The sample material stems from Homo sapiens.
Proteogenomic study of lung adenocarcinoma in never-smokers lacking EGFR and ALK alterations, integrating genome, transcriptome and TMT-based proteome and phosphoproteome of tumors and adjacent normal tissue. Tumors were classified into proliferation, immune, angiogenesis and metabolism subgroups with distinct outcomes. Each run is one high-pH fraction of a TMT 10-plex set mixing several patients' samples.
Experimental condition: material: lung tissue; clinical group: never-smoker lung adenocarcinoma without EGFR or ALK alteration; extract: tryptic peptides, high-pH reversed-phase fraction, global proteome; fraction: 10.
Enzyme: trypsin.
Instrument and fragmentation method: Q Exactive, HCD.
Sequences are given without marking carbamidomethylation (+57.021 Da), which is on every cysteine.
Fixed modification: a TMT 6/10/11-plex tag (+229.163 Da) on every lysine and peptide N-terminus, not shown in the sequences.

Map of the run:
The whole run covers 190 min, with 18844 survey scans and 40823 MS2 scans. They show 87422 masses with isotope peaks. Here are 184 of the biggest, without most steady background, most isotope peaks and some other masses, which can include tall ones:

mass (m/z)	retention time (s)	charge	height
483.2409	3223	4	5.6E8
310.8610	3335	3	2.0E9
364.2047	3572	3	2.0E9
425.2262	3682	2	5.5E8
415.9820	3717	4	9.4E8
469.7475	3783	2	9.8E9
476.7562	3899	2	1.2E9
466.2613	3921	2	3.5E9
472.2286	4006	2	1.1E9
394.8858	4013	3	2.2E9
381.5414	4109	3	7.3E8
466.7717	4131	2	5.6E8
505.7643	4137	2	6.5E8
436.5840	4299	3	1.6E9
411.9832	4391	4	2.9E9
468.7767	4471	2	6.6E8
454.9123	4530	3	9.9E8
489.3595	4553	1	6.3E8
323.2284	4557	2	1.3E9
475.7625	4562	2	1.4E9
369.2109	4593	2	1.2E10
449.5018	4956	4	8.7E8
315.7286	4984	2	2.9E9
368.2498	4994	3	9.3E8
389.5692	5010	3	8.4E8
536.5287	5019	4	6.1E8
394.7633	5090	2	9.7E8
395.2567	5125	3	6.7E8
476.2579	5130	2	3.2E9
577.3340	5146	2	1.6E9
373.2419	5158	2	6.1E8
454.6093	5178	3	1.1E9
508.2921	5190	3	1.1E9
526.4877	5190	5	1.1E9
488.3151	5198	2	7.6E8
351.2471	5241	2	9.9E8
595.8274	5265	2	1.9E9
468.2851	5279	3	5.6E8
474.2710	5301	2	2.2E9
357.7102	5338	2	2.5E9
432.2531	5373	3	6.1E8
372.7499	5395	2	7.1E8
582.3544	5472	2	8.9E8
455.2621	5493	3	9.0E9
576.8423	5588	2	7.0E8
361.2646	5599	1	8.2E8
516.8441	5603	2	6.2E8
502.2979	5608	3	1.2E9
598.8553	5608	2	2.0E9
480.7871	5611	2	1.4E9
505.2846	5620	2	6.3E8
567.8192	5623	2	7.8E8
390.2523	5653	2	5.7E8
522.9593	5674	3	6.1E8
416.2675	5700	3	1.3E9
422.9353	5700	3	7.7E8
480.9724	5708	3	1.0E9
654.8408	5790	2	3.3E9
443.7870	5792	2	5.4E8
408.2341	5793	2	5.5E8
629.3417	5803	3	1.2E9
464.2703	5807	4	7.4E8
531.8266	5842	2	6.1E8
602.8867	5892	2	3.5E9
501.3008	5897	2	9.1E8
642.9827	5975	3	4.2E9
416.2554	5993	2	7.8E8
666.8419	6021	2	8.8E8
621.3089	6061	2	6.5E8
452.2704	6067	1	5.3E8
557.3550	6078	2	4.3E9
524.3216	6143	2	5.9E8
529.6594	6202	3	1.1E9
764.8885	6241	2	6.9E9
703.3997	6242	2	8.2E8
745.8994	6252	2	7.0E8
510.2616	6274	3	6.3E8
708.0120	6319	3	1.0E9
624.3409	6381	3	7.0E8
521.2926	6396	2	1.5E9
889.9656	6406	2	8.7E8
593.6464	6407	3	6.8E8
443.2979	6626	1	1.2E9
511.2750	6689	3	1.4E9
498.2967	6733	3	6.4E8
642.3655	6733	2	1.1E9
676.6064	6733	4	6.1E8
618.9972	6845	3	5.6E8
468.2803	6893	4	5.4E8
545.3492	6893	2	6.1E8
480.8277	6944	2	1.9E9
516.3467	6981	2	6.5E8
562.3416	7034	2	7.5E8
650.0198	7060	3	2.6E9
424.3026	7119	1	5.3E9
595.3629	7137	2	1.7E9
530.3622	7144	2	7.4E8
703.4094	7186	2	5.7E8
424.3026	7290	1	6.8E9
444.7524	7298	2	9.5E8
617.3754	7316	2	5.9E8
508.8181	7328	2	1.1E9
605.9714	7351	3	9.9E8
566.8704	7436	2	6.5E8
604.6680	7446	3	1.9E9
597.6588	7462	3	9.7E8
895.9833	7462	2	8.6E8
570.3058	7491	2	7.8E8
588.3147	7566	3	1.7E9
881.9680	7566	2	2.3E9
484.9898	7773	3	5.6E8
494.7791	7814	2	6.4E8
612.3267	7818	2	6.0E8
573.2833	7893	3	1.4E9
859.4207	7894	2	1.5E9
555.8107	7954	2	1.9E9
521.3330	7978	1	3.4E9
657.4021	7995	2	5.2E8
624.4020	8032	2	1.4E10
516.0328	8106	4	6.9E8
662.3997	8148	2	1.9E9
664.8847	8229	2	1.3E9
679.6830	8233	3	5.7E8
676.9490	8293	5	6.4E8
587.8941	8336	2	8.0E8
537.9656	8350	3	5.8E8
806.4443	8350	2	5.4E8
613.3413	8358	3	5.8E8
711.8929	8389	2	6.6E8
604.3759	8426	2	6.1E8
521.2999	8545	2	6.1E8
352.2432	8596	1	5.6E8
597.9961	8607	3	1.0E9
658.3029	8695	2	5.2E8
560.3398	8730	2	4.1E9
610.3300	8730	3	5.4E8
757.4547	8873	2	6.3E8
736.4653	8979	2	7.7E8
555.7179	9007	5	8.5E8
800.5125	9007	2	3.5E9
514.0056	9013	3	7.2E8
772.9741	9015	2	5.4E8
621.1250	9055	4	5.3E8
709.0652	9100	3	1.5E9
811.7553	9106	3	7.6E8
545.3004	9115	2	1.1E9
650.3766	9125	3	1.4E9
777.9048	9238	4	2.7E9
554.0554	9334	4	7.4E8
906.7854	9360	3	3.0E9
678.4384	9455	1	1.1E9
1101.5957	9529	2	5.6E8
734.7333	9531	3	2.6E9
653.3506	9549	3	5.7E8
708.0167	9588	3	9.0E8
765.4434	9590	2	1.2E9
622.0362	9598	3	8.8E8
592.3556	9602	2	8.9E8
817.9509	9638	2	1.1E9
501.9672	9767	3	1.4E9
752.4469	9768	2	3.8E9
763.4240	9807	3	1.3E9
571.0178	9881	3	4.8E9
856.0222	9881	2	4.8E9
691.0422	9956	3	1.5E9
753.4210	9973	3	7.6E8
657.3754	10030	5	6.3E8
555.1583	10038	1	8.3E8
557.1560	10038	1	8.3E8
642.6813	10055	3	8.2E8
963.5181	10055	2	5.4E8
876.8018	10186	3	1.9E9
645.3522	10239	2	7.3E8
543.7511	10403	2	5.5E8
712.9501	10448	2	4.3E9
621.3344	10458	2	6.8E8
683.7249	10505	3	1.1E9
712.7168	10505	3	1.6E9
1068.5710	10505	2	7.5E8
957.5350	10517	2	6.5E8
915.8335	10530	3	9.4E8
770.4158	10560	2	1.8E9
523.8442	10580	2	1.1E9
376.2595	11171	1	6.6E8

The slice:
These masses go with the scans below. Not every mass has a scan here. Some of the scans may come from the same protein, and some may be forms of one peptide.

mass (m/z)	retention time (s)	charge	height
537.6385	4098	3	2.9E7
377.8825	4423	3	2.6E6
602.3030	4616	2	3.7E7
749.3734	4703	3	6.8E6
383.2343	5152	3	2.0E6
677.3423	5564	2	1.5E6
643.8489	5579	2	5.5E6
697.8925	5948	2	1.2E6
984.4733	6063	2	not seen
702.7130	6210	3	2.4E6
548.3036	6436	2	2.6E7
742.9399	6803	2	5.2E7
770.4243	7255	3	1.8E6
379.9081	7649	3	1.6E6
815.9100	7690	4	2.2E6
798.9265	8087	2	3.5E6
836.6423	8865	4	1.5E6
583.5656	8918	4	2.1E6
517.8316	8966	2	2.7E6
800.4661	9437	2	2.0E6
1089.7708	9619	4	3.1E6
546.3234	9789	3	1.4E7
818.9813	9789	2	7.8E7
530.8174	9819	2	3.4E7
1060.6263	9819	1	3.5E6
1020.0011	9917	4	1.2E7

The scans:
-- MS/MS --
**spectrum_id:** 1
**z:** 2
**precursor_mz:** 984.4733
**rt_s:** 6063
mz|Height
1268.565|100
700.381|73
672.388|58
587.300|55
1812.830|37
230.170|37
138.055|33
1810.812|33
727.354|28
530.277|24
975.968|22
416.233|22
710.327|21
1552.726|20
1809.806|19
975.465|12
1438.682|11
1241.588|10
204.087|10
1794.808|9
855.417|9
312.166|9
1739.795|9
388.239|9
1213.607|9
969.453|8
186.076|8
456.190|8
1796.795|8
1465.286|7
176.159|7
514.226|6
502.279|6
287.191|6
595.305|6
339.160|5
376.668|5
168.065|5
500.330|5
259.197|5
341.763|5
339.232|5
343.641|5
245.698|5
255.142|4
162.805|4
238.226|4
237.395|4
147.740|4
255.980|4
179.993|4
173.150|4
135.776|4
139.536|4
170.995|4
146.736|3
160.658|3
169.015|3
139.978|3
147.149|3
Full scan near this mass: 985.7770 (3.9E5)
Peaks accounted for: 230.170 (cleaved tag); 255.142 (y2-NH3+); 259.197 (a1+); 287.191 (b1+); 312.166 (y3-NH3+); 388.239 (a2+); 416.233 (b2+); 456.190 (int P(+15.99)GPMG); 502.279 (a3+); 530.277 (b3+); 587.300 (b4+); 672.388 (a5+); 700.381 (b5+); 710.327 (y7-NH3+); 727.354 (y7+); 855.417 (y9+); 969.453 (y10+); 975.465 (prec-H2O++); 975.968 (prec-NH3++); 1213.607 (a11+); 1241.588 (b11+); 1268.565 (y13+); 1438.682 (y15+); 1552.726 (y16+)
Assignment: GENGLP(+15.99)GENGAP(+15.99)GPMGPR (0.25); or GENGLP(+15.99)GENGAPGPM(+15.99)GPR (0.10)
The doubt is over which residue is modified.

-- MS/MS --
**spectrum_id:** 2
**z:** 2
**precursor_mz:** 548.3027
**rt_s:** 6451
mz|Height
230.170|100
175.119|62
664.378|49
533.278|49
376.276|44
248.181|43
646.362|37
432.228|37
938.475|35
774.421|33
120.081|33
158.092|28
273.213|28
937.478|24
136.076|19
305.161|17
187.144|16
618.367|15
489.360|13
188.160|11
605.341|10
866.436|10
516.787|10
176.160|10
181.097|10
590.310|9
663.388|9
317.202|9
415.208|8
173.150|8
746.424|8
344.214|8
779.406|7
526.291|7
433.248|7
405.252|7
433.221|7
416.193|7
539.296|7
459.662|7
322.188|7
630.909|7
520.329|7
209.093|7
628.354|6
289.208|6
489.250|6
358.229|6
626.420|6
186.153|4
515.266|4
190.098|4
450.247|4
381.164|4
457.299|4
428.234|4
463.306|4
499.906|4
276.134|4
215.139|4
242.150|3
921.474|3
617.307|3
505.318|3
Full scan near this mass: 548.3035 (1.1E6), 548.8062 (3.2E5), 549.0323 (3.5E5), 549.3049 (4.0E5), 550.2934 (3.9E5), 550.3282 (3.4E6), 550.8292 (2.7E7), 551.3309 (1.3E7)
Peaks accounted for: 120.081 (immonium F); 158.092 (y1-NH3+); 175.119 (y1+); 187.144 (int TL-CO); 215.139 (int TL); 230.170 (cleaved tag); 242.150 (int LQ); 276.134 (int QF); 289.208 (a1+); 305.161 (y2-NH3+); 317.202 (b1+); 322.188 (y2+); 432.228 (b2+); 433.221 (y3-NH3+); 450.247 (y3+); 515.266 (b3-H2O+); 533.278 (b3+); 539.296 (prec-H2O++); 618.367 (a4+); 628.354 (b4-H2O+); 646.362 (b4+); 664.378 (y5+); 746.424 (a5+); 774.421 (b5+); 779.406 (y6+)
Assignment: SDTLQFR (0.99)

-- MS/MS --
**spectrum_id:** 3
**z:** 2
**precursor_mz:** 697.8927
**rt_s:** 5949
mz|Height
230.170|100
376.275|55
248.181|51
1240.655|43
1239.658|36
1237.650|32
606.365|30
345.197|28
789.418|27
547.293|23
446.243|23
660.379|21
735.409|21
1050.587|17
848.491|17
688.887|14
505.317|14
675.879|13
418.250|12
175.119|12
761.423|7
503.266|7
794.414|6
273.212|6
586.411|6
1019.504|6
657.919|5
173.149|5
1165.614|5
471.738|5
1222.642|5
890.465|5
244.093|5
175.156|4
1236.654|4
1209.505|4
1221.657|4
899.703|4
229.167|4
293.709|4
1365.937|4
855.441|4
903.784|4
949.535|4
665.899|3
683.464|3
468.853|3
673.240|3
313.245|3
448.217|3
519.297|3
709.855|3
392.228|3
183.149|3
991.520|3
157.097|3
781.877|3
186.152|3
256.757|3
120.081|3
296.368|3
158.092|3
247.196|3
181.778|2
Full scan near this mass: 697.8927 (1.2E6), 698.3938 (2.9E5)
Peaks accounted for: 230.170 (cleaved tag); 345.197 (b1+); 376.275 (y1+); 418.250 (a2+); 446.243 (b2+); 505.317 (y2+); 519.297 (a3+); 547.293 (b3+); 606.365 (y3+); 660.379 (b4+); 688.887 (prec-H2O++); 735.409 (y4+); 761.423 (a5+); 789.418 (b5+); 848.491 (y5+); 890.465 (b6+); 949.535 (y6+); 1019.504 (b7+); 1050.587 (y7+)
Assignment: DTTLETEK (0.99)

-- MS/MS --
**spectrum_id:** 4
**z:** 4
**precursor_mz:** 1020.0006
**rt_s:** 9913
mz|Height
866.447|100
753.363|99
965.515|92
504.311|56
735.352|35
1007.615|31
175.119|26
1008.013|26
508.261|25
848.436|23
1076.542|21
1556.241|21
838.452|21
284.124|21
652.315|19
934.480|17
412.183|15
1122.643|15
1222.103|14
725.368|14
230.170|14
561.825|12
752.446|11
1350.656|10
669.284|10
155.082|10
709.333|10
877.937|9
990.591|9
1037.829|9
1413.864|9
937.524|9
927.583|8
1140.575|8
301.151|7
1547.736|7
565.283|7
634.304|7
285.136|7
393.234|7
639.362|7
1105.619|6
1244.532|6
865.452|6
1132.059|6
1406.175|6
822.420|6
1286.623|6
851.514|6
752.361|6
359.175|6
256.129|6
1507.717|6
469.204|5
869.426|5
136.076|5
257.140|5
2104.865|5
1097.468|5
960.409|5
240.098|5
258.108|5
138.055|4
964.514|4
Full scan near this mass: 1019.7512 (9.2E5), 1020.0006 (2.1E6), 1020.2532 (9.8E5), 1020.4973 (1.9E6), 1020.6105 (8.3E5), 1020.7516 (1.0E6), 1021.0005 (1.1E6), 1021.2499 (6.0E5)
Peaks accounted for: 136.076 (immonium Y); 155.082 (int PG); 175.119 (y1+); 230.170 (cleaved tag); 240.098 (int EQ-H2O); 257.140 (int HF-CO); 258.108 (int EQ); 284.124 (int PGE); 285.136 (int HF); 393.234 (b1+); 412.183 (int PGEQ); 469.204 (int PGEQG); 504.311 (y8++); 508.261 (b2+); 561.825 (y9++); 565.283 (b3+); 634.304 (b4-H2O+); 639.362 (y5+); 652.315 (b4+); 725.368 (a5+); 735.352 (b5-H2O+); 752.446 (y6+); 753.363 (b5+); 838.452 (a6+); 848.436 (b6-H2O+); 866.447 (b6+); 869.426 (y14-NH3++); 877.937 (y14++); 934.480 (y15++); 937.524 (a7+); 965.515 (b7+); 990.591 (y8-NH3+); 1007.615 (y8+); 1008.013 (y16++); 1037.829 (y26+++); 1076.542 (y17++); 1105.619 (y9-NH3+); 1122.643 (y9+); 1132.059 (y18-NH3++); 1140.575 (y18++); 1222.103 (y19++); 1286.623 (y20++); 1350.656 (y22++); 1406.175 (y23-NH3++); 1507.717 (y25++); 1547.736 (y26-NH3++); 1556.241 (y26++)
Assignment: YDGSTIVPGEQGAEYQHFIQQCTDDVRLFAFVR with an M+1 precursor (0.99)

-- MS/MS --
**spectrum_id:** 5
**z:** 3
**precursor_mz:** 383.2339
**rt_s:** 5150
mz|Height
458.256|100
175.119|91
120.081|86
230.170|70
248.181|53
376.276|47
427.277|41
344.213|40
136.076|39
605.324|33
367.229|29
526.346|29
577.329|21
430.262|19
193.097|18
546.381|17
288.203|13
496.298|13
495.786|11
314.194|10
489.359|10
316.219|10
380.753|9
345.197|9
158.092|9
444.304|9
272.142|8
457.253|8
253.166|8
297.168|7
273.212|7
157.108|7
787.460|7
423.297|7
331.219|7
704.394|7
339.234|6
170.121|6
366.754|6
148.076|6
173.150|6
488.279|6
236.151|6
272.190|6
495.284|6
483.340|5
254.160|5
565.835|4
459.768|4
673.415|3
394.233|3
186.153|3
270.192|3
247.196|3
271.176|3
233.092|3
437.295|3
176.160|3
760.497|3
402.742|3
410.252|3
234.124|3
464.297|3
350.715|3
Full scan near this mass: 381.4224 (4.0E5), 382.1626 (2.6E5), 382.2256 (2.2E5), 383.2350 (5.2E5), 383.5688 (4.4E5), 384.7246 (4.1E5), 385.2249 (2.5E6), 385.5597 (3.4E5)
Peaks accounted for: 120.081 (immonium F); 157.108 (y1-H2O+); 158.092 (y1-NH3+); 175.119 (y1+); 230.170 (cleaved tag); 270.192 (int IR); 272.190 (y4++); 314.194 (y2-NH3+); 316.219 (a1+); 331.219 (y2+); 344.213 (b1+); 394.233 (y6-NH3++); 402.742 (y6++); 427.277 (y3-NH3+); 430.262 (a2+); 444.304 (y3+); 458.256 (b2+); 526.346 (y4-NH3+); 577.329 (a3+); 605.324 (b3+); 673.415 (y5-NH3+); 704.394 (b4+); 787.460 (y6-NH3+)
Assignment: NNFVIRR (0.99)

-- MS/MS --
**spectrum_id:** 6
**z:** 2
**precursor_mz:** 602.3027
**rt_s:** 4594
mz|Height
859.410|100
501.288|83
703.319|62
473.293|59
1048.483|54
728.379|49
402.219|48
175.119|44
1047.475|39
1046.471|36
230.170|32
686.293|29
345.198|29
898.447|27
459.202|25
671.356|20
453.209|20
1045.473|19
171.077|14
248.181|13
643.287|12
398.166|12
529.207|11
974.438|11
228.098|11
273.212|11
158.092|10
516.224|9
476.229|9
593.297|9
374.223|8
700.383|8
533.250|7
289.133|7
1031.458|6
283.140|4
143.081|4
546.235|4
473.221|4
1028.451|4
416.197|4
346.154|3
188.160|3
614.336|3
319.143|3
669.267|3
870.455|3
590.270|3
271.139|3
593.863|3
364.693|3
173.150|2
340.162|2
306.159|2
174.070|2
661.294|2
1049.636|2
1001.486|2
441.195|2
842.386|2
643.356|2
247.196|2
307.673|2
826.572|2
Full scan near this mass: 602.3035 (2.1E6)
Peaks accounted for: 143.081 (int P(+15.99)G-CO); 158.092 (y1-NH3+); 171.077 (int P(+15.99)G); 175.119 (y1+); 228.098 (int P(+15.99)GG); 230.170 (cleaved tag); 289.133 (y2-NH3+); 306.159 (y2+); 345.198 (b1+); 346.154 (y3-NH3+); 374.223 (a2+); 398.166 (int P(+15.99)GGP(+15.99)G); 402.219 (b2+); 459.202 (y4-NH3+); 473.293 (a3+); 476.229 (y4+); 501.288 (b3+); 516.224 (y5-NH3+); 529.207 (int P(+15.99)GGP(+15.99)GM); 533.250 (y5+); 590.270 (y6+); 593.297 (prec-H2O++); 614.336 (b4+); 671.356 (b5+); 686.293 (y7-NH3+); 700.383 (a6+); 703.319 (y7+); 728.379 (b6+); 842.386 (y9-NH3+); 859.410 (y9+); 870.455 (a8+); 898.447 (b8+)
Assignment: DGVP(+15.99)GGP(+15.99)GMR (0.75)

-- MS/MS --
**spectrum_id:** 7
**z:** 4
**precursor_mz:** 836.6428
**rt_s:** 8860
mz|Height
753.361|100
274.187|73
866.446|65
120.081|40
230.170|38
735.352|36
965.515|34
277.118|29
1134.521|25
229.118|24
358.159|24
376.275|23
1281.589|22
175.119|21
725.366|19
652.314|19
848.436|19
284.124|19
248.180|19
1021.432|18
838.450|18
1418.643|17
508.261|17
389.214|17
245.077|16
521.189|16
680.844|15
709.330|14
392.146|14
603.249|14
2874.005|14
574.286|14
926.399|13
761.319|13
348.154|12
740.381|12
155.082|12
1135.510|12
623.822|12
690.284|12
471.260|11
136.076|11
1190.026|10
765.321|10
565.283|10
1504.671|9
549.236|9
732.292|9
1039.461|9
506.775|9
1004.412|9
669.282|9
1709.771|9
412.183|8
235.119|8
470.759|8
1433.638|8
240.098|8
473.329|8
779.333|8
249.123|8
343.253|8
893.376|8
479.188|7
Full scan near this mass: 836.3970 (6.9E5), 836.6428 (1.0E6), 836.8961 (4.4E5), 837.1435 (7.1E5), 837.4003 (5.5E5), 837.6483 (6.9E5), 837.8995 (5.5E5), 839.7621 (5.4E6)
Peaks accounted for: 120.081 (immonium F); 136.076 (immonium Y); 155.082 (int PG); 175.119 (y1+); 230.170 (cleaved tag); 274.187 (y2+); 284.124 (int PGE); 389.214 (y3+); 412.183 (int PGEQ); 508.261 (b2+); 565.283 (b3+); 652.314 (b4+); 725.366 (a5+); 735.352 (b5-H2O+); 753.361 (b5+); 765.321 (y6+); 838.450 (a6+); 848.436 (b6-H2O+); 866.446 (b6+); 893.376 (y7+); 965.515 (b7+); 1004.412 (y8-NH3+); 1021.432 (y8+); 1039.461 (y17-NH3++); 1134.521 (y9+); 1281.589 (y10+); 1418.643 (y11+); 1709.771 (y13+)
Assignment: YDGSTIVPGEQGAEYQHFIQQCTDDVR with an M+1 precursor (0.80); or YDGSTIVPGEQ(+0.98)GAEYQHFIQQCTDDVR (0.10)
A deamidated peptide is hard to tell from a heavier isotope of the unmodified one.

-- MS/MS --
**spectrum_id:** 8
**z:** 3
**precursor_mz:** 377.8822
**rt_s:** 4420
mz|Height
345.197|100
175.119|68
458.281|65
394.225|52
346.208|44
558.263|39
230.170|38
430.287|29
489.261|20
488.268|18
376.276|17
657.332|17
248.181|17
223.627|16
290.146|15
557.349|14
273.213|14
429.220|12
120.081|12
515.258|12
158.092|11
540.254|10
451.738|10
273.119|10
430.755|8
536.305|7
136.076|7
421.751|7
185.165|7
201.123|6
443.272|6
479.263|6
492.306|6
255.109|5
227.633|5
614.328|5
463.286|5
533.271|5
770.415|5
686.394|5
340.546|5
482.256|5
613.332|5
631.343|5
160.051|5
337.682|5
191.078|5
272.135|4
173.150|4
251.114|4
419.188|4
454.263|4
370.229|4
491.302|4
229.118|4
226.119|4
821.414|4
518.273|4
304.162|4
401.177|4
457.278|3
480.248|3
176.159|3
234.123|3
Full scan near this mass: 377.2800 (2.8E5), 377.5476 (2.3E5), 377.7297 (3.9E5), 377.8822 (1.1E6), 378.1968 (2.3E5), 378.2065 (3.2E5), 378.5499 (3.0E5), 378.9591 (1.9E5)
Peaks accounted for: 158.092 (y1-NH3+); 175.119 (y1+); 201.123 (int VE-CO); 223.627 (y3++); 229.118 (int VE); 230.170 (cleaved tag); 272.135 (y2-H2O+); 273.119 (y2-NH3+); 290.146 (y2+); 337.682 (y5++); 345.197 (b1+); 394.225 (y6++); 401.177 (int ERD); 421.751 (b5++); 429.220 (y3-NH3+); 430.287 (a2+); 458.281 (b2+); 479.263 (b6++); 557.349 (b3+); 558.263 (y4-NH3+); 657.332 (y5-NH3+); 686.394 (b4+); 770.415 (y6-NH3+)
Assignment: DLVERDR (0.99)

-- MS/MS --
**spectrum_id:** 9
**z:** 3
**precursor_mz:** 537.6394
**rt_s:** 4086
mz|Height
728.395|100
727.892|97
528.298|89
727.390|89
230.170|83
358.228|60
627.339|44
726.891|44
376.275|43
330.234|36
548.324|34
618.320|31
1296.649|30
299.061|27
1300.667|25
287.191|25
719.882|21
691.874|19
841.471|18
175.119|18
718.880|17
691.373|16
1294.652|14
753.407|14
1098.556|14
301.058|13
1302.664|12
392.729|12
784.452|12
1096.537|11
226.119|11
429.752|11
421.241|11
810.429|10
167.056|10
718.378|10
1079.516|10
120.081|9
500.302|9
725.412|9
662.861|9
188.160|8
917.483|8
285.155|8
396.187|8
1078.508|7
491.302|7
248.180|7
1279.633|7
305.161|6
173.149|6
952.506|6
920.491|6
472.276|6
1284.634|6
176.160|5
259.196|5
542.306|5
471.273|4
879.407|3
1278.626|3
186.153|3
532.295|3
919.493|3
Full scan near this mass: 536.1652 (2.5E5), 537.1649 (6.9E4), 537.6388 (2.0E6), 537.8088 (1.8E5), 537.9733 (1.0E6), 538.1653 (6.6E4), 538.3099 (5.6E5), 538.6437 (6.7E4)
Peaks accounted for: 230.170 (cleaved tag); 259.196 (a1+); 287.191 (b1+); 330.234 (a2+); 358.228 (b2+); 376.275 (y1+); 392.729 (y5-NH3++); 396.187 (int P(+15.99)GPQ); 421.241 (y6-NH3++); 429.752 (y6++); 471.273 (b3+); 491.302 (y2+); 500.302 (a4+); 528.298 (b4+); 532.295 (b9++); 542.306 (y8++); 548.324 (y3+); 618.320 (b11++); 627.339 (y10++); 662.861 (y11++); 725.412 (a6+); 753.407 (b6+); 784.452 (y5-NH3+); 810.429 (b7+); 841.471 (y6-NH3+)
Assignment: GAP(+15.99)GPQGPRGDK (0.90)

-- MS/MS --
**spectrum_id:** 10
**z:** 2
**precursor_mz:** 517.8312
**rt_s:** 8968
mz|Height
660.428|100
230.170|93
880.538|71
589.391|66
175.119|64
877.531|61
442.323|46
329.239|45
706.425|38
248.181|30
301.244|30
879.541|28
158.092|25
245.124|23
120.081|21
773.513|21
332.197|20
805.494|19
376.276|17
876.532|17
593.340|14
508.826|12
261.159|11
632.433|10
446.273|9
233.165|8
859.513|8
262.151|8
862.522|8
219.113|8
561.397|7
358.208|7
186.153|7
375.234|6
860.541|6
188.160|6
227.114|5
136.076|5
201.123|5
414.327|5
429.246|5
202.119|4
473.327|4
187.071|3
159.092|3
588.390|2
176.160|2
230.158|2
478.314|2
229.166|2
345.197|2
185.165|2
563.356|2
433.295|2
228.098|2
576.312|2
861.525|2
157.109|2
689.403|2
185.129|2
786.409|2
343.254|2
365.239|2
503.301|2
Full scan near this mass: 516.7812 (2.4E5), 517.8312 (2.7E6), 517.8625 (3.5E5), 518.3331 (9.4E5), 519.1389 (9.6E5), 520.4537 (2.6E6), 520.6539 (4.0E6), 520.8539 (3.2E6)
Peaks accounted for: 120.081 (immonium F); 157.109 (y1-H2O+); 158.092 (y1-NH3+); 175.119 (y1+); 185.129 (int AL); 201.123 (int LS); 219.113 (int FA); 230.170 (cleaved tag); 233.165 (int LF-CO); 245.124 (y2-NH3+); 261.159 (int LF); 262.151 (y2+); 301.244 (a1+); 329.239 (b1+); 332.197 (int LFA); 358.208 (y3-NH3+); 375.234 (y3+); 414.327 (a2+); 429.246 (y4-NH3+); 442.323 (b2+); 446.273 (y4+); 508.826 (prec-H2O++); 561.397 (a3+); 576.312 (y5-NH3+); 589.391 (b3+); 593.340 (y5+); 632.433 (a4+); 660.428 (b4+); 689.403 (y6-NH3+); 706.425 (y6+); 773.513 (b5+); 860.541 (b6+)
Assignment: VLFALSR (0.99)

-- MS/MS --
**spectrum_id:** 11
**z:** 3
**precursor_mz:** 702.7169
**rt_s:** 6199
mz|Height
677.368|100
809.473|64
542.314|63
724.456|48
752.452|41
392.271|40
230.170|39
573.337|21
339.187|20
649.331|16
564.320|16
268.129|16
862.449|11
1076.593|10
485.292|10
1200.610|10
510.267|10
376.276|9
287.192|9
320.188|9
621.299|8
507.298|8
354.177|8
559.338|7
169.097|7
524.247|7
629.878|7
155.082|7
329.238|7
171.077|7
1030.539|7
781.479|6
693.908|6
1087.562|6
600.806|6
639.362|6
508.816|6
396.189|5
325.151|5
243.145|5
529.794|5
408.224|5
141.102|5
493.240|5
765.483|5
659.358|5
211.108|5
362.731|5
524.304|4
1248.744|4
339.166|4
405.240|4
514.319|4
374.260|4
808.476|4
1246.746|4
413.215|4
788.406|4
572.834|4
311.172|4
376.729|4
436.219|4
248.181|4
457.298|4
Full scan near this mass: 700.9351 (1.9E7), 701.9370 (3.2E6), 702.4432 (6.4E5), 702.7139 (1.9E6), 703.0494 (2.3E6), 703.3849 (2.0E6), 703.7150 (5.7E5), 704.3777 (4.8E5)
Peaks accounted for: no ion series assigned
Assignment: no reliable match

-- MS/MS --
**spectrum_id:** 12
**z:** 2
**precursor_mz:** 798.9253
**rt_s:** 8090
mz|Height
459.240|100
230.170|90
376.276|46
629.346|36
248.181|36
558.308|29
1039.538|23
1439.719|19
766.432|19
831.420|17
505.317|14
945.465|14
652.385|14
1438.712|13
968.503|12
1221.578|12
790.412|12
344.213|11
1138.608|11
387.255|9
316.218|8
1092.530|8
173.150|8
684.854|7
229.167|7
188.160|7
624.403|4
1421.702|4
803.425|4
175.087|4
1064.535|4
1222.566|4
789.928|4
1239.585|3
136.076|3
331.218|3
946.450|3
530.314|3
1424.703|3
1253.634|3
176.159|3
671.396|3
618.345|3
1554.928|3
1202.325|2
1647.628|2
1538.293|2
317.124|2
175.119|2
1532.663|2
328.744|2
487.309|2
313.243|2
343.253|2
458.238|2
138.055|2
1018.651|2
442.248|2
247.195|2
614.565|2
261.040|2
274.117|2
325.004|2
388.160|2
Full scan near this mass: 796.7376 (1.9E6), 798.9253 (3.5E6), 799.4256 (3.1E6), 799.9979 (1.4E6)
Peaks accounted for: 230.170 (cleaved tag); 274.117 (int AW(+15.99)); 316.218 (a1+); 317.124 (int W(+15.99)N); 344.213 (b1+); 376.276 (y1+); 388.160 (int AW(+15.99)N); 459.240 (b2+); 487.309 (y2-H2O+); 505.317 (y2+); 530.314 (a3+); 558.308 (b3+); 629.346 (b4+); 652.385 (y3+); 766.432 (y4+); 790.412 (prec-NH3++); 803.425 (a5+); 831.420 (b5+); 945.465 (b6+); 968.503 (y5+); 1039.538 (y6+); 1064.535 (a7+); 1092.530 (b7+); 1138.608 (y7+); 1221.578 (b8+); 1253.634 (y8+)
Assignment: NDVAW(+15.99)NFEK (0.90)

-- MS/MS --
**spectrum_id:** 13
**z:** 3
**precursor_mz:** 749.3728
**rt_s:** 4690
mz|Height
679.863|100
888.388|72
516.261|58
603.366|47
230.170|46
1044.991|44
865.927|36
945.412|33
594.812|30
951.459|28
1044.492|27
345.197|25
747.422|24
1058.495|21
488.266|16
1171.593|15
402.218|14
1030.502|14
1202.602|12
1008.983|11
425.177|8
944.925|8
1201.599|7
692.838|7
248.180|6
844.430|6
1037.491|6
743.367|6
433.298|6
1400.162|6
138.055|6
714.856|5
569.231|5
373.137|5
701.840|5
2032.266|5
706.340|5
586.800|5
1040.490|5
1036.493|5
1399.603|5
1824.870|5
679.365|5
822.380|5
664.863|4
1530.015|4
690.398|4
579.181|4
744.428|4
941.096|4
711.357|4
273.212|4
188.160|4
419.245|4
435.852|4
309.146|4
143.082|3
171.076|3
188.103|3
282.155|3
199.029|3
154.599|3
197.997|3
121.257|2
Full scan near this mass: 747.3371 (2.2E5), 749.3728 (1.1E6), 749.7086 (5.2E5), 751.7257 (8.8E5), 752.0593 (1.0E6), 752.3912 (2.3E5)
Peaks accounted for: 143.082 (int P(+15.99)G-CO); 171.076 (int P(+15.99)G); 230.170 (cleaved tag); 345.197 (b1+); 373.137 (int P(+15.99)GSD); 402.218 (b2+); 433.298 (y2+); 488.266 (a3+); 516.261 (b3+); 594.812 (y10++); 603.366 (y4+); 679.863 (y12++); 690.398 (y5+); 692.838 (b12++); 743.367 (prec-H2O+++); 747.422 (y6+); 822.380 (b15++); 844.430 (y7-H2O+); 865.927 (y16++); 888.388 (b7+); 945.412 (b8+); 951.459 (y18++); 1030.502 (a9+); 1040.490 (b9-H2O+); 1058.495 (b9+); 1171.593 (y10-NH3+)
Assignment: DGNP(+15.99)GSDGLP(+15.99)GRDGSP(+15.99)GGK (0.70)

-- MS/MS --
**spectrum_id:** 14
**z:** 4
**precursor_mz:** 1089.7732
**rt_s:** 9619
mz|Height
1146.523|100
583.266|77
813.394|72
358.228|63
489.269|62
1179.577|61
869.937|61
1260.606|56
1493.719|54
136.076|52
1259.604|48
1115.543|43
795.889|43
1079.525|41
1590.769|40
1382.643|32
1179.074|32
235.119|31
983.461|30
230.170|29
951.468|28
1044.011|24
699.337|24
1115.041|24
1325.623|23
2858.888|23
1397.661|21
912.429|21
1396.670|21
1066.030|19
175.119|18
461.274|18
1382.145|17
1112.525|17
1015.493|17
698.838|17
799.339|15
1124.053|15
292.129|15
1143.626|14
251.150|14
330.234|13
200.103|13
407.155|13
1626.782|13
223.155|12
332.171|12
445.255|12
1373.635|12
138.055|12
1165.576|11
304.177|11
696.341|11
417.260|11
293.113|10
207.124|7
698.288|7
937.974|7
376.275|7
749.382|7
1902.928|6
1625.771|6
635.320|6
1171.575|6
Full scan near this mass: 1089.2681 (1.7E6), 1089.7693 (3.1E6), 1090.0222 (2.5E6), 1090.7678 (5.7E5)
Peaks accounted for: 136.076 (immonium Y); 175.119 (y1+); 200.103 (int AQ); 207.124 (int PH-CO); 223.155 (int HI-CO); 230.170 (cleaved tag); 235.119 (int PH); 251.150 (int HI); 292.129 (int YQ); 293.113 (int YE); 330.234 (a1+); 332.171 (int PPH); 358.228 (b1+); 407.155 (int YEN); 445.255 (int PPHI); 461.274 (a2+); 489.269 (b2+); 583.266 (y4+); 698.288 (y5+); 698.838 (y11++); 699.337 (b9++); 749.382 (b4+); 795.889 (y13++); 799.339 (y6+); 813.394 (b11++); 869.937 (b12++); 912.429 (y7+); 951.468 (b13++); 983.461 (y8+); 1015.493 (b14++); 1044.011 (b15++); 1079.525 (b16++); 1112.525 (b7+); 1115.041 (b17++); 1115.543 (b17++ isotope); 1146.523 (y9+); 1179.074 (b18++); 1179.577 (b18++ isotope); 1259.604 (y10+); 1260.606 (b19++); 1373.635 (b21-NH3++); 1382.145 (b21++); 1382.643 (b21++ isotope); 1396.670 (y11+); 1397.661 (b9+); 1493.719 (y12+); 1590.769 (y13+); 1625.771 (b11+); 1626.782 (b11+ isotope)
Assignment: QMPYFTDREIDLYQGAAQYENPPHIYALTDNMYR with an M+3 precursor (0.90); or QMPYFTDREIDLYQGAAQYEN(+0.98)PPHIYALTDNMYR with an M+2 precursor (0.05)
A deamidated peptide is hard to tell from a heavier isotope of the unmodified one.

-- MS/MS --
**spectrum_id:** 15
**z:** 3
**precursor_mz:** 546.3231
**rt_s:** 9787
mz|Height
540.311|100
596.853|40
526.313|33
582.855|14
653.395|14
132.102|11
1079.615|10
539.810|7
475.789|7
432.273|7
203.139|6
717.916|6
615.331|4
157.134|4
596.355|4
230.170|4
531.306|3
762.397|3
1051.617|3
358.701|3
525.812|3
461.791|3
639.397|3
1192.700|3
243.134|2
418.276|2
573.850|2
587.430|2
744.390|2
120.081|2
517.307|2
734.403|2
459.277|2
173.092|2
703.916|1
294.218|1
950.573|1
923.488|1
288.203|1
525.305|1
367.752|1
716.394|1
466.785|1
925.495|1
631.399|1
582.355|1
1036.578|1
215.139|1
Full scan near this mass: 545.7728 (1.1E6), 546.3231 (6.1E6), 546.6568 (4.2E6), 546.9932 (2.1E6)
Peaks accounted for: 120.081 (immonium F); 132.102 (y1+); 203.139 (y2+); 215.139 (int EI-CO); 230.170 (cleaved tag); 243.134 (int EI); 294.218 (b1++); 367.752 (b2++); 432.273 (b3++); 466.785 (b4-H2O++); 475.789 (b4++); 531.306 (b5-H2O++); 540.311 (b5++); 587.430 (b1+); 596.853 (b6++); 653.395 (b7++); 717.916 (b8++); 950.573 (b4+); 1051.617 (a5+); 1079.615 (b5+); 1192.700 (b6+)
Assignment: KFESEILEAI (0.99)

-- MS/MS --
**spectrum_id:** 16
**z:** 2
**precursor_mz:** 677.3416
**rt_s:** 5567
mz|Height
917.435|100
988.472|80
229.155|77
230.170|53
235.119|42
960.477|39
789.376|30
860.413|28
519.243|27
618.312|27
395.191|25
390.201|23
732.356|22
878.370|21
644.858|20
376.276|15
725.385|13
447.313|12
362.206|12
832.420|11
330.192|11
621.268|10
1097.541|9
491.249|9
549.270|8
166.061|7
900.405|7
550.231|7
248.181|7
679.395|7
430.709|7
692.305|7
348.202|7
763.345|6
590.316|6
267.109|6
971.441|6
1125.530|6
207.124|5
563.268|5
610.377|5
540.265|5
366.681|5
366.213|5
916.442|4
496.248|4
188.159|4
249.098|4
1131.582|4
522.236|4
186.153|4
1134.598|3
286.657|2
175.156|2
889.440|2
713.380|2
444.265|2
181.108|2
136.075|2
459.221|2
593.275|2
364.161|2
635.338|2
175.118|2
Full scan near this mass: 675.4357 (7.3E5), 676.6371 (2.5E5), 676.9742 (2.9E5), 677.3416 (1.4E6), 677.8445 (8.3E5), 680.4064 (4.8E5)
Peaks accounted for: 207.124 (int HP-CO); 229.155 (y2+); 230.170 (cleaved tag); 235.119 (int HP); 348.202 (y3-H2O+); 362.206 (a1+); 366.213 (y3+); 390.201 (b1+); 491.249 (a2+); 519.243 (b2+); 563.268 (b9++); 590.316 (a3+); 618.312 (b3+); 732.356 (b4+); 789.376 (b5+); 832.420 (a6+); 860.413 (b6+); 889.440 (a7+); 900.405 (b7-NH3+); 917.435 (b7+); 960.477 (a8+); 971.441 (b8-NH3+); 988.472 (b8+); 1097.541 (a9+); 1125.530 (b9+)
Assignment: CEVNGAGAHPL (0.99)

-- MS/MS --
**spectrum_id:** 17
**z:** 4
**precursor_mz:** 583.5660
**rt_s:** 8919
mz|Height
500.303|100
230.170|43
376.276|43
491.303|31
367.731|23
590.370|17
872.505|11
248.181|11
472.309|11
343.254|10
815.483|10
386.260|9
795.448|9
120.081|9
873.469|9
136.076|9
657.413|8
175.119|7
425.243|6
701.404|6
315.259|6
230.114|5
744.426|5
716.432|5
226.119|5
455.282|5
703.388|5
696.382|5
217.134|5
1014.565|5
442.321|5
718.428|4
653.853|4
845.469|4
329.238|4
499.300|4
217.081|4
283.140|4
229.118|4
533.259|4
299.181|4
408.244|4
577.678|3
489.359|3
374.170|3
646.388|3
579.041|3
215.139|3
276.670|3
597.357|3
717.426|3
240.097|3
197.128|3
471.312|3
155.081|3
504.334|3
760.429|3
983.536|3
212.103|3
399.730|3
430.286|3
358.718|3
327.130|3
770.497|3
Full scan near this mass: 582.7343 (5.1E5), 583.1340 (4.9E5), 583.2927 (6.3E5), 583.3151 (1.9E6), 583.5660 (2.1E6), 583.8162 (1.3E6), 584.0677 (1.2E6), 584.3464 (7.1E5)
Peaks accounted for: 120.081 (immonium F); 155.081 (int GP); 212.103 (int NP); 217.081 (int DT); 226.119 (int PQ); 229.118 (int LD); 230.114 (int TQ); 230.170 (cleaved tag); 283.140 (int QGP); 329.238 (b1+); 374.170 (int PFE); 376.276 (y1+); 386.260 (b2+); 399.730 (y5-NH3++); 408.244 (y5++); 472.309 (a3+); 491.303 (y2+); 500.303 (b3+); 590.370 (y3+); 597.357 (b4+); 701.404 (y4-NH3+); 716.432 (a5+); 718.428 (y4+); 744.426 (b5+); 815.483 (y5+); 845.469 (a6+); 872.505 (y6+); 873.469 (b6+); 983.536 (y7-NH3+)
Assignment: VGNPFELDTQQGPQVDK with an M+1 precursor (0.99)

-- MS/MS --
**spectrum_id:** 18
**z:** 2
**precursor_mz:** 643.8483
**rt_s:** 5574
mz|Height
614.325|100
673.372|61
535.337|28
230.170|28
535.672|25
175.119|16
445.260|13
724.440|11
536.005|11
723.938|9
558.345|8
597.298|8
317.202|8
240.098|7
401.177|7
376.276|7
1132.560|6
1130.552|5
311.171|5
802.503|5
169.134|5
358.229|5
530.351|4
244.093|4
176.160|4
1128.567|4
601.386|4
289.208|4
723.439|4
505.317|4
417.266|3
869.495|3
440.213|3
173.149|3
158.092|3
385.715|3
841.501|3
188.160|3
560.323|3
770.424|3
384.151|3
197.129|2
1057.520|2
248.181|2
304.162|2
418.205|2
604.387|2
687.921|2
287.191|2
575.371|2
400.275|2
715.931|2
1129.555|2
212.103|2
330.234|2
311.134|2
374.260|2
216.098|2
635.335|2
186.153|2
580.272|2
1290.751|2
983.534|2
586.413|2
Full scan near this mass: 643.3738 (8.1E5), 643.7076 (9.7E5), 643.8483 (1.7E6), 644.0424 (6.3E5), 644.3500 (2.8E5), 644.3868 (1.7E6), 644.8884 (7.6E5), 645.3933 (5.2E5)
Peaks accounted for: 158.092 (y1-NH3+); 169.134 (int PV-CO); 175.119 (y1+); 197.129 (int PV); 216.098 (int NE-CO); 230.170 (cleaved tag); 244.093 (int NE); 289.208 (a1+); 304.162 (y2+); 311.171 (int PVN); 317.202 (b1+); 401.177 (y3-NH3+); 417.266 (a2+); 418.205 (y3+); 440.213 (int PVNE); 445.260 (b2+); 530.351 (a3+); 558.345 (b3+); 597.298 (y5-NH3+); 614.325 (y5+); 635.335 (prec-NH3++); 673.372 (b4+); 770.424 (b5+); 841.501 (a6+); 869.495 (b6+); 983.534 (b7+)
Assignment: SQLDPVNER (0.99)

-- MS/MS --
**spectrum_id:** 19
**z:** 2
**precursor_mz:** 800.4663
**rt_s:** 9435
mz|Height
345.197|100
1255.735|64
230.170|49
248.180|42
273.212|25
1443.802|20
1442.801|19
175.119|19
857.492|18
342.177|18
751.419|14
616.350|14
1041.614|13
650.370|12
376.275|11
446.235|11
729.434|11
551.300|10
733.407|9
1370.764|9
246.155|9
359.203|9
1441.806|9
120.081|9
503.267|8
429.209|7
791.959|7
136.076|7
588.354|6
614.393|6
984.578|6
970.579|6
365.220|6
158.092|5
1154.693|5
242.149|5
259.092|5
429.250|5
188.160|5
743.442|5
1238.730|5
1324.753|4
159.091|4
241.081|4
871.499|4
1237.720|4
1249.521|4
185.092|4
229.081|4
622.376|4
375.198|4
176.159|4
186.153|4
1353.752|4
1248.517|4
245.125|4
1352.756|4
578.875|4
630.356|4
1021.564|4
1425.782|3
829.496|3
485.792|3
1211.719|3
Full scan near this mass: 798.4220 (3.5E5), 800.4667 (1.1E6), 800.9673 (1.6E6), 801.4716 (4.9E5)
Peaks accounted for: 158.092 (y1-NH3+); 175.119 (y1+); 185.092 (int SP); 230.170 (cleaved tag); 242.149 (int LQ); 245.125 (y2-NH3+); 342.177 (y3-NH3+); 345.197 (b1+); 359.203 (y3+); 429.209 (y4-NH3+); 446.235 (y4+); 503.267 (b3+); 588.354 (a4+); 616.350 (b4+); 630.356 (y6+); 729.434 (b5+); 743.442 (y7+); 791.959 (prec-NH3++); 829.496 (a6+); 857.492 (b6+); 871.499 (y8+); 970.579 (b7+); 984.578 (y9+); 1041.614 (b8+); 1154.693 (b9+); 1237.720 (y12-H2O+); 1238.730 (y12-H2O+ isotope); 1255.735 (y12+)
Assignment: N(+0.98)GTILQLAISPSR (0.99)

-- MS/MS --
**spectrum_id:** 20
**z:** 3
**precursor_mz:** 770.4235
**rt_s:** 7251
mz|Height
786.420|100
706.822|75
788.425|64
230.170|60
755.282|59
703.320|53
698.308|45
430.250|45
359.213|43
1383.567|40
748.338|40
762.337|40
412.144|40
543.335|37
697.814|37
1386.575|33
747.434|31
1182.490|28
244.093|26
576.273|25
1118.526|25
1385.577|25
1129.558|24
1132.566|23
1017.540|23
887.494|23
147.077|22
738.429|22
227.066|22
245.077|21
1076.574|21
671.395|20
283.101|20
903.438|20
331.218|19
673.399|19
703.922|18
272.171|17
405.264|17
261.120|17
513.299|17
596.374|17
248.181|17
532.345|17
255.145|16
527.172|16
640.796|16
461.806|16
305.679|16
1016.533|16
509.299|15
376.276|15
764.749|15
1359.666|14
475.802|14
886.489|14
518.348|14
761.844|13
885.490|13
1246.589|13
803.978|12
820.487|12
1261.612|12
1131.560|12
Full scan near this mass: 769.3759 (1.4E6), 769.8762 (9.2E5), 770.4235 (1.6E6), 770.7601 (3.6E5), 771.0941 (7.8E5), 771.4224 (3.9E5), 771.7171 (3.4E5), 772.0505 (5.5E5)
Peaks accounted for: 230.170 (cleaved tag); 255.145 (y2-NH3+); 272.171 (y2+); 305.679 (b4-NH3++); 475.802 (b7++); 513.299 (b3-NH3+); 532.345 (b8++); 596.374 (b9++); 703.320 (y6+); 703.922 (b11++); 738.429 (b12-H2O++); 747.434 (b12++); 764.749 (prec-NH3+++); 803.978 (b13++); 820.487 (b6-NH3+); 903.438 (y8+); 1118.526 (y10+); 1246.589 (y11+); 1359.666 (y12+)
Assignment: GSRPPLILQSQSLPCSSPR (0.90)

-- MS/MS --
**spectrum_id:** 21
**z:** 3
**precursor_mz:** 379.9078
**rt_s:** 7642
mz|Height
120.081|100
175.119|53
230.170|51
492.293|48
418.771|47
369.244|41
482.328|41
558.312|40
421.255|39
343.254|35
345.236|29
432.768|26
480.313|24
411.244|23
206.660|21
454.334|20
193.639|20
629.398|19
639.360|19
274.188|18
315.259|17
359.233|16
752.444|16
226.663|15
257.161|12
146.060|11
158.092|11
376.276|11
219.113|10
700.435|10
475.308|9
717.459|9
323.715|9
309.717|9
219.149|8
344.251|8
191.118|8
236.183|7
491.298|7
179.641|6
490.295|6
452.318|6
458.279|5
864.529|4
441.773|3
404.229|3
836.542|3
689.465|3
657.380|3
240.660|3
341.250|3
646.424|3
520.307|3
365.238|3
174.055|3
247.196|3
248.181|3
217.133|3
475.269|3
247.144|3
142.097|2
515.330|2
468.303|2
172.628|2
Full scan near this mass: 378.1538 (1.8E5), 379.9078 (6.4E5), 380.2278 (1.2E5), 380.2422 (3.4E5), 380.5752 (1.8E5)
Peaks accounted for: 120.081 (immonium F); 158.092 (y1-NH3+); 175.119 (y1+); 191.118 (int FA-CO); 193.639 (b1++); 219.113 (int FA); 219.149 (int FV-CO); 230.170 (cleaved tag); 247.144 (int FV); 257.161 (y2-NH3+); 274.188 (y2+); 323.715 (b3++); 359.233 (b4++); 404.229 (y3-NH3+); 421.255 (y3+); 432.768 (b5++); 475.269 (y4-NH3+); 482.328 (b2-NH3+); 492.293 (y4+); 629.398 (b3-NH3+); 639.360 (y5+); 646.424 (b3+); 689.465 (a4+); 700.435 (b4-NH3+); 717.459 (b4+); 752.444 (y6+); 864.529 (b5+)
Assignment: RLFAFVR (0.99)

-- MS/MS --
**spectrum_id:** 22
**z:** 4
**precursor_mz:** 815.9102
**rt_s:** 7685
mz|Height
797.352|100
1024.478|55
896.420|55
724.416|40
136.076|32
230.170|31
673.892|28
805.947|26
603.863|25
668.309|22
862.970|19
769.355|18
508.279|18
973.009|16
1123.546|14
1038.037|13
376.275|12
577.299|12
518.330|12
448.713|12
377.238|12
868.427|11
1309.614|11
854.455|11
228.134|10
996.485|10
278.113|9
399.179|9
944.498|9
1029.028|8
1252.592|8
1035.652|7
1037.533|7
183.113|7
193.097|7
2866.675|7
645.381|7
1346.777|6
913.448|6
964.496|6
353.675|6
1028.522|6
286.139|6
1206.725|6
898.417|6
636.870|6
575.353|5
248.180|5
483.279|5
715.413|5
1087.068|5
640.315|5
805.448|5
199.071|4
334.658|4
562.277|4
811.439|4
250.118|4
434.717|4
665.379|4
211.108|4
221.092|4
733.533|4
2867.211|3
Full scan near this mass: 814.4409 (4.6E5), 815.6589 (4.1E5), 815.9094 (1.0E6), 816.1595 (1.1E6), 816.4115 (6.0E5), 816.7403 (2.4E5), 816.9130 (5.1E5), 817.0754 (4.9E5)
Peaks accounted for: 136.076 (immonium Y); 193.097 (int GY-CO); 221.092 (int GY); 228.134 (int VQ); 230.170 (cleaved tag); 250.118 (int YN-CO); 278.113 (int YN); 286.139 (int VEG); 376.275 (y1+); 377.238 (b1+); 508.279 (b2+); 518.330 (y5++); 575.353 (y6++); 603.863 (y7++); 640.315 (a3+); 668.309 (b3+); 733.533 (y2+); 769.355 (a4+); 797.352 (b4+); 868.427 (a5+); 896.420 (b5+); 996.485 (a6+); 1024.478 (b6+); 1035.652 (y5+); 1123.546 (b7+); 1206.725 (y7+); 1252.592 (b8+); 1309.614 (b9+); 1346.777 (y9-CH4SO+)
Assignment: FMCEVQVEGYNYTGM(+15.99)GNSTNKK (0.90)

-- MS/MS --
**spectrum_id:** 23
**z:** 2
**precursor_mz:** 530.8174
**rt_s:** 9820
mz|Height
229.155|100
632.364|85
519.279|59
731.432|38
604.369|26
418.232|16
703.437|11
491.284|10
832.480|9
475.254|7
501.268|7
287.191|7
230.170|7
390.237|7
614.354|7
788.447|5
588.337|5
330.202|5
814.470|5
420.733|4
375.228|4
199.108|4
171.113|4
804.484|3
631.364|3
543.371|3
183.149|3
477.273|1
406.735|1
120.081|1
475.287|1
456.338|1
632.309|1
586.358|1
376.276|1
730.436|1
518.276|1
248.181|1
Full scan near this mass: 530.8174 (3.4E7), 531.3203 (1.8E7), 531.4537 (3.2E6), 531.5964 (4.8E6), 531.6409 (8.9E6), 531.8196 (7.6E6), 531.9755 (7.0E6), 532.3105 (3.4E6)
Peaks accounted for: 171.113 (int TP-CO); 199.108 (int TP); 229.155 (y2+); 230.170 (cleaved tag); 287.191 (b1+); 330.202 (y3+); 390.237 (a2+); 418.232 (b2+); 491.284 (a3+); 501.268 (b3-H2O+); 519.279 (b3+); 604.369 (a4+); 614.354 (b4-H2O+); 632.364 (b4+); 703.437 (a5+); 731.432 (b5+); 804.484 (a6+); 814.470 (b6-H2O+); 832.480 (b6+)
Assignment: GMTLVTPL (0.99)

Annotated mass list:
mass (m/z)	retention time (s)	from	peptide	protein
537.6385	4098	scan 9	GAP(+15.99)GPQGPRGDK	COL3A1
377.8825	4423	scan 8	DLVERDR	ALDH1B1 (or a close relative)
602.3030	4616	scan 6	DGVP(+15.99)GGP(+15.99)GMR (uncertain)	COL3A1, if the peptide is right
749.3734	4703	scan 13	DGNP(+15.99)GSDGLP(+15.99)GRDGSP(+15.99)GGK (uncertain)	COL3A1, if the peptide is right
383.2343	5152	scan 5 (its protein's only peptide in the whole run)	NNFVIRR	EFEMP1 (rests on one peptide)
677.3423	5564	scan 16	CEVNGAGAHPL	GPX1
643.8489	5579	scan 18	SQLDPVNER	DHX9
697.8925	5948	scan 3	DTTLETEK	NIPBL
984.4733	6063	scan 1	GENGLP(+15.99)GENGAP(+15.99)GPMGPR (only a guess)	COL3A1, if the peptide is right
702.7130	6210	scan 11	not assigned	-
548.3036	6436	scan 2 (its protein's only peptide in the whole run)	SDTLQFR	MYO1F (rests on one peptide)
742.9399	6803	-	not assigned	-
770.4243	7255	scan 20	GSRPPLILQSQSLPCSSPR	NIPBL
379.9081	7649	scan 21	RLFAFVR	COTL1
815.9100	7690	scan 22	FMCEVQVEGYNYTGM(+15.99)GNSTNKK	DHX9
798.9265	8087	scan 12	NDVAW(+15.99)NFEK	GPX1
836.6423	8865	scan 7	YDGSTIVPGEQGAEYQHFIQQCTDDVR with an M+1 precursor (uncertain)	COTL1
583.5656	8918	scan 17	VGNPFELDTQQGPQVDK with an M+1 precursor	ALDH1B1
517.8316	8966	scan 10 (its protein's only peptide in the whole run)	VLFALSR	PXMP4 (or a close relative) (rests on one peptide)
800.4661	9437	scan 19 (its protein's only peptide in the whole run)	N(+0.98)GTILQLAISPSR	ELMO2 (rests on one peptide)
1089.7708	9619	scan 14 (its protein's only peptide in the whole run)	QMPYFTDREIDLYQGAAQYENPPHIYALTDNMYR with an M+3 precursor	MYO1F (rests on one peptide)
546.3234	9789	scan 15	KFESEILEAI	DHX9
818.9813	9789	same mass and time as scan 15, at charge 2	KFESEILEAI	DHX9
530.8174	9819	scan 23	GMTLVTPL	DHX9
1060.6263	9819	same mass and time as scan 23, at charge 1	GMTLVTPL	DHX9
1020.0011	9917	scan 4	YDGSTIVPGEQGAEYQHFIQQCTDDVRLFAFVR with an M+1 precursor	COTL1

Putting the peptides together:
- Scans 2 and 14: 2 peptides of Unconventional myosin-If (MYO1F, O00160). These scans cover residues 62-95 and 872-878 of its 1098 residues.
- Scans 3 and 20: 2 peptides of Nipped-B-like protein (NIPBL, Q6KC79). These scans cover residues 290-308 and 1683-1690 of its 2804 residues.
- Scans 4, 7 and 21: 3 peptides of Coactosin-like protein (COTL1, Q14019). These scans cover residues 31-63 of its 142 residues.
- Scans 8 and 17: 2 peptides of Aldehyde dehydrogenase X, mitochondrial (ALDH1B1, P30837). These scans cover residues 110-116 and 348-364 of its 517 residues. 1 of the peptides could also come from a close relative.
- Scans 12 and 16: 2 peptides of Glutathione peroxidase 1 (GPX1, P07203). These scans cover residues 115-125 and 158-166 of its 203 residues.
- Scans 15, 18, 22 and 23: 4 peptides of ATP-dependent RNA helicase A (DHX9, Q08211). These scans cover residues 34-55, 392-401, 1058-1065 and 1122-1130 of its 1270 residues.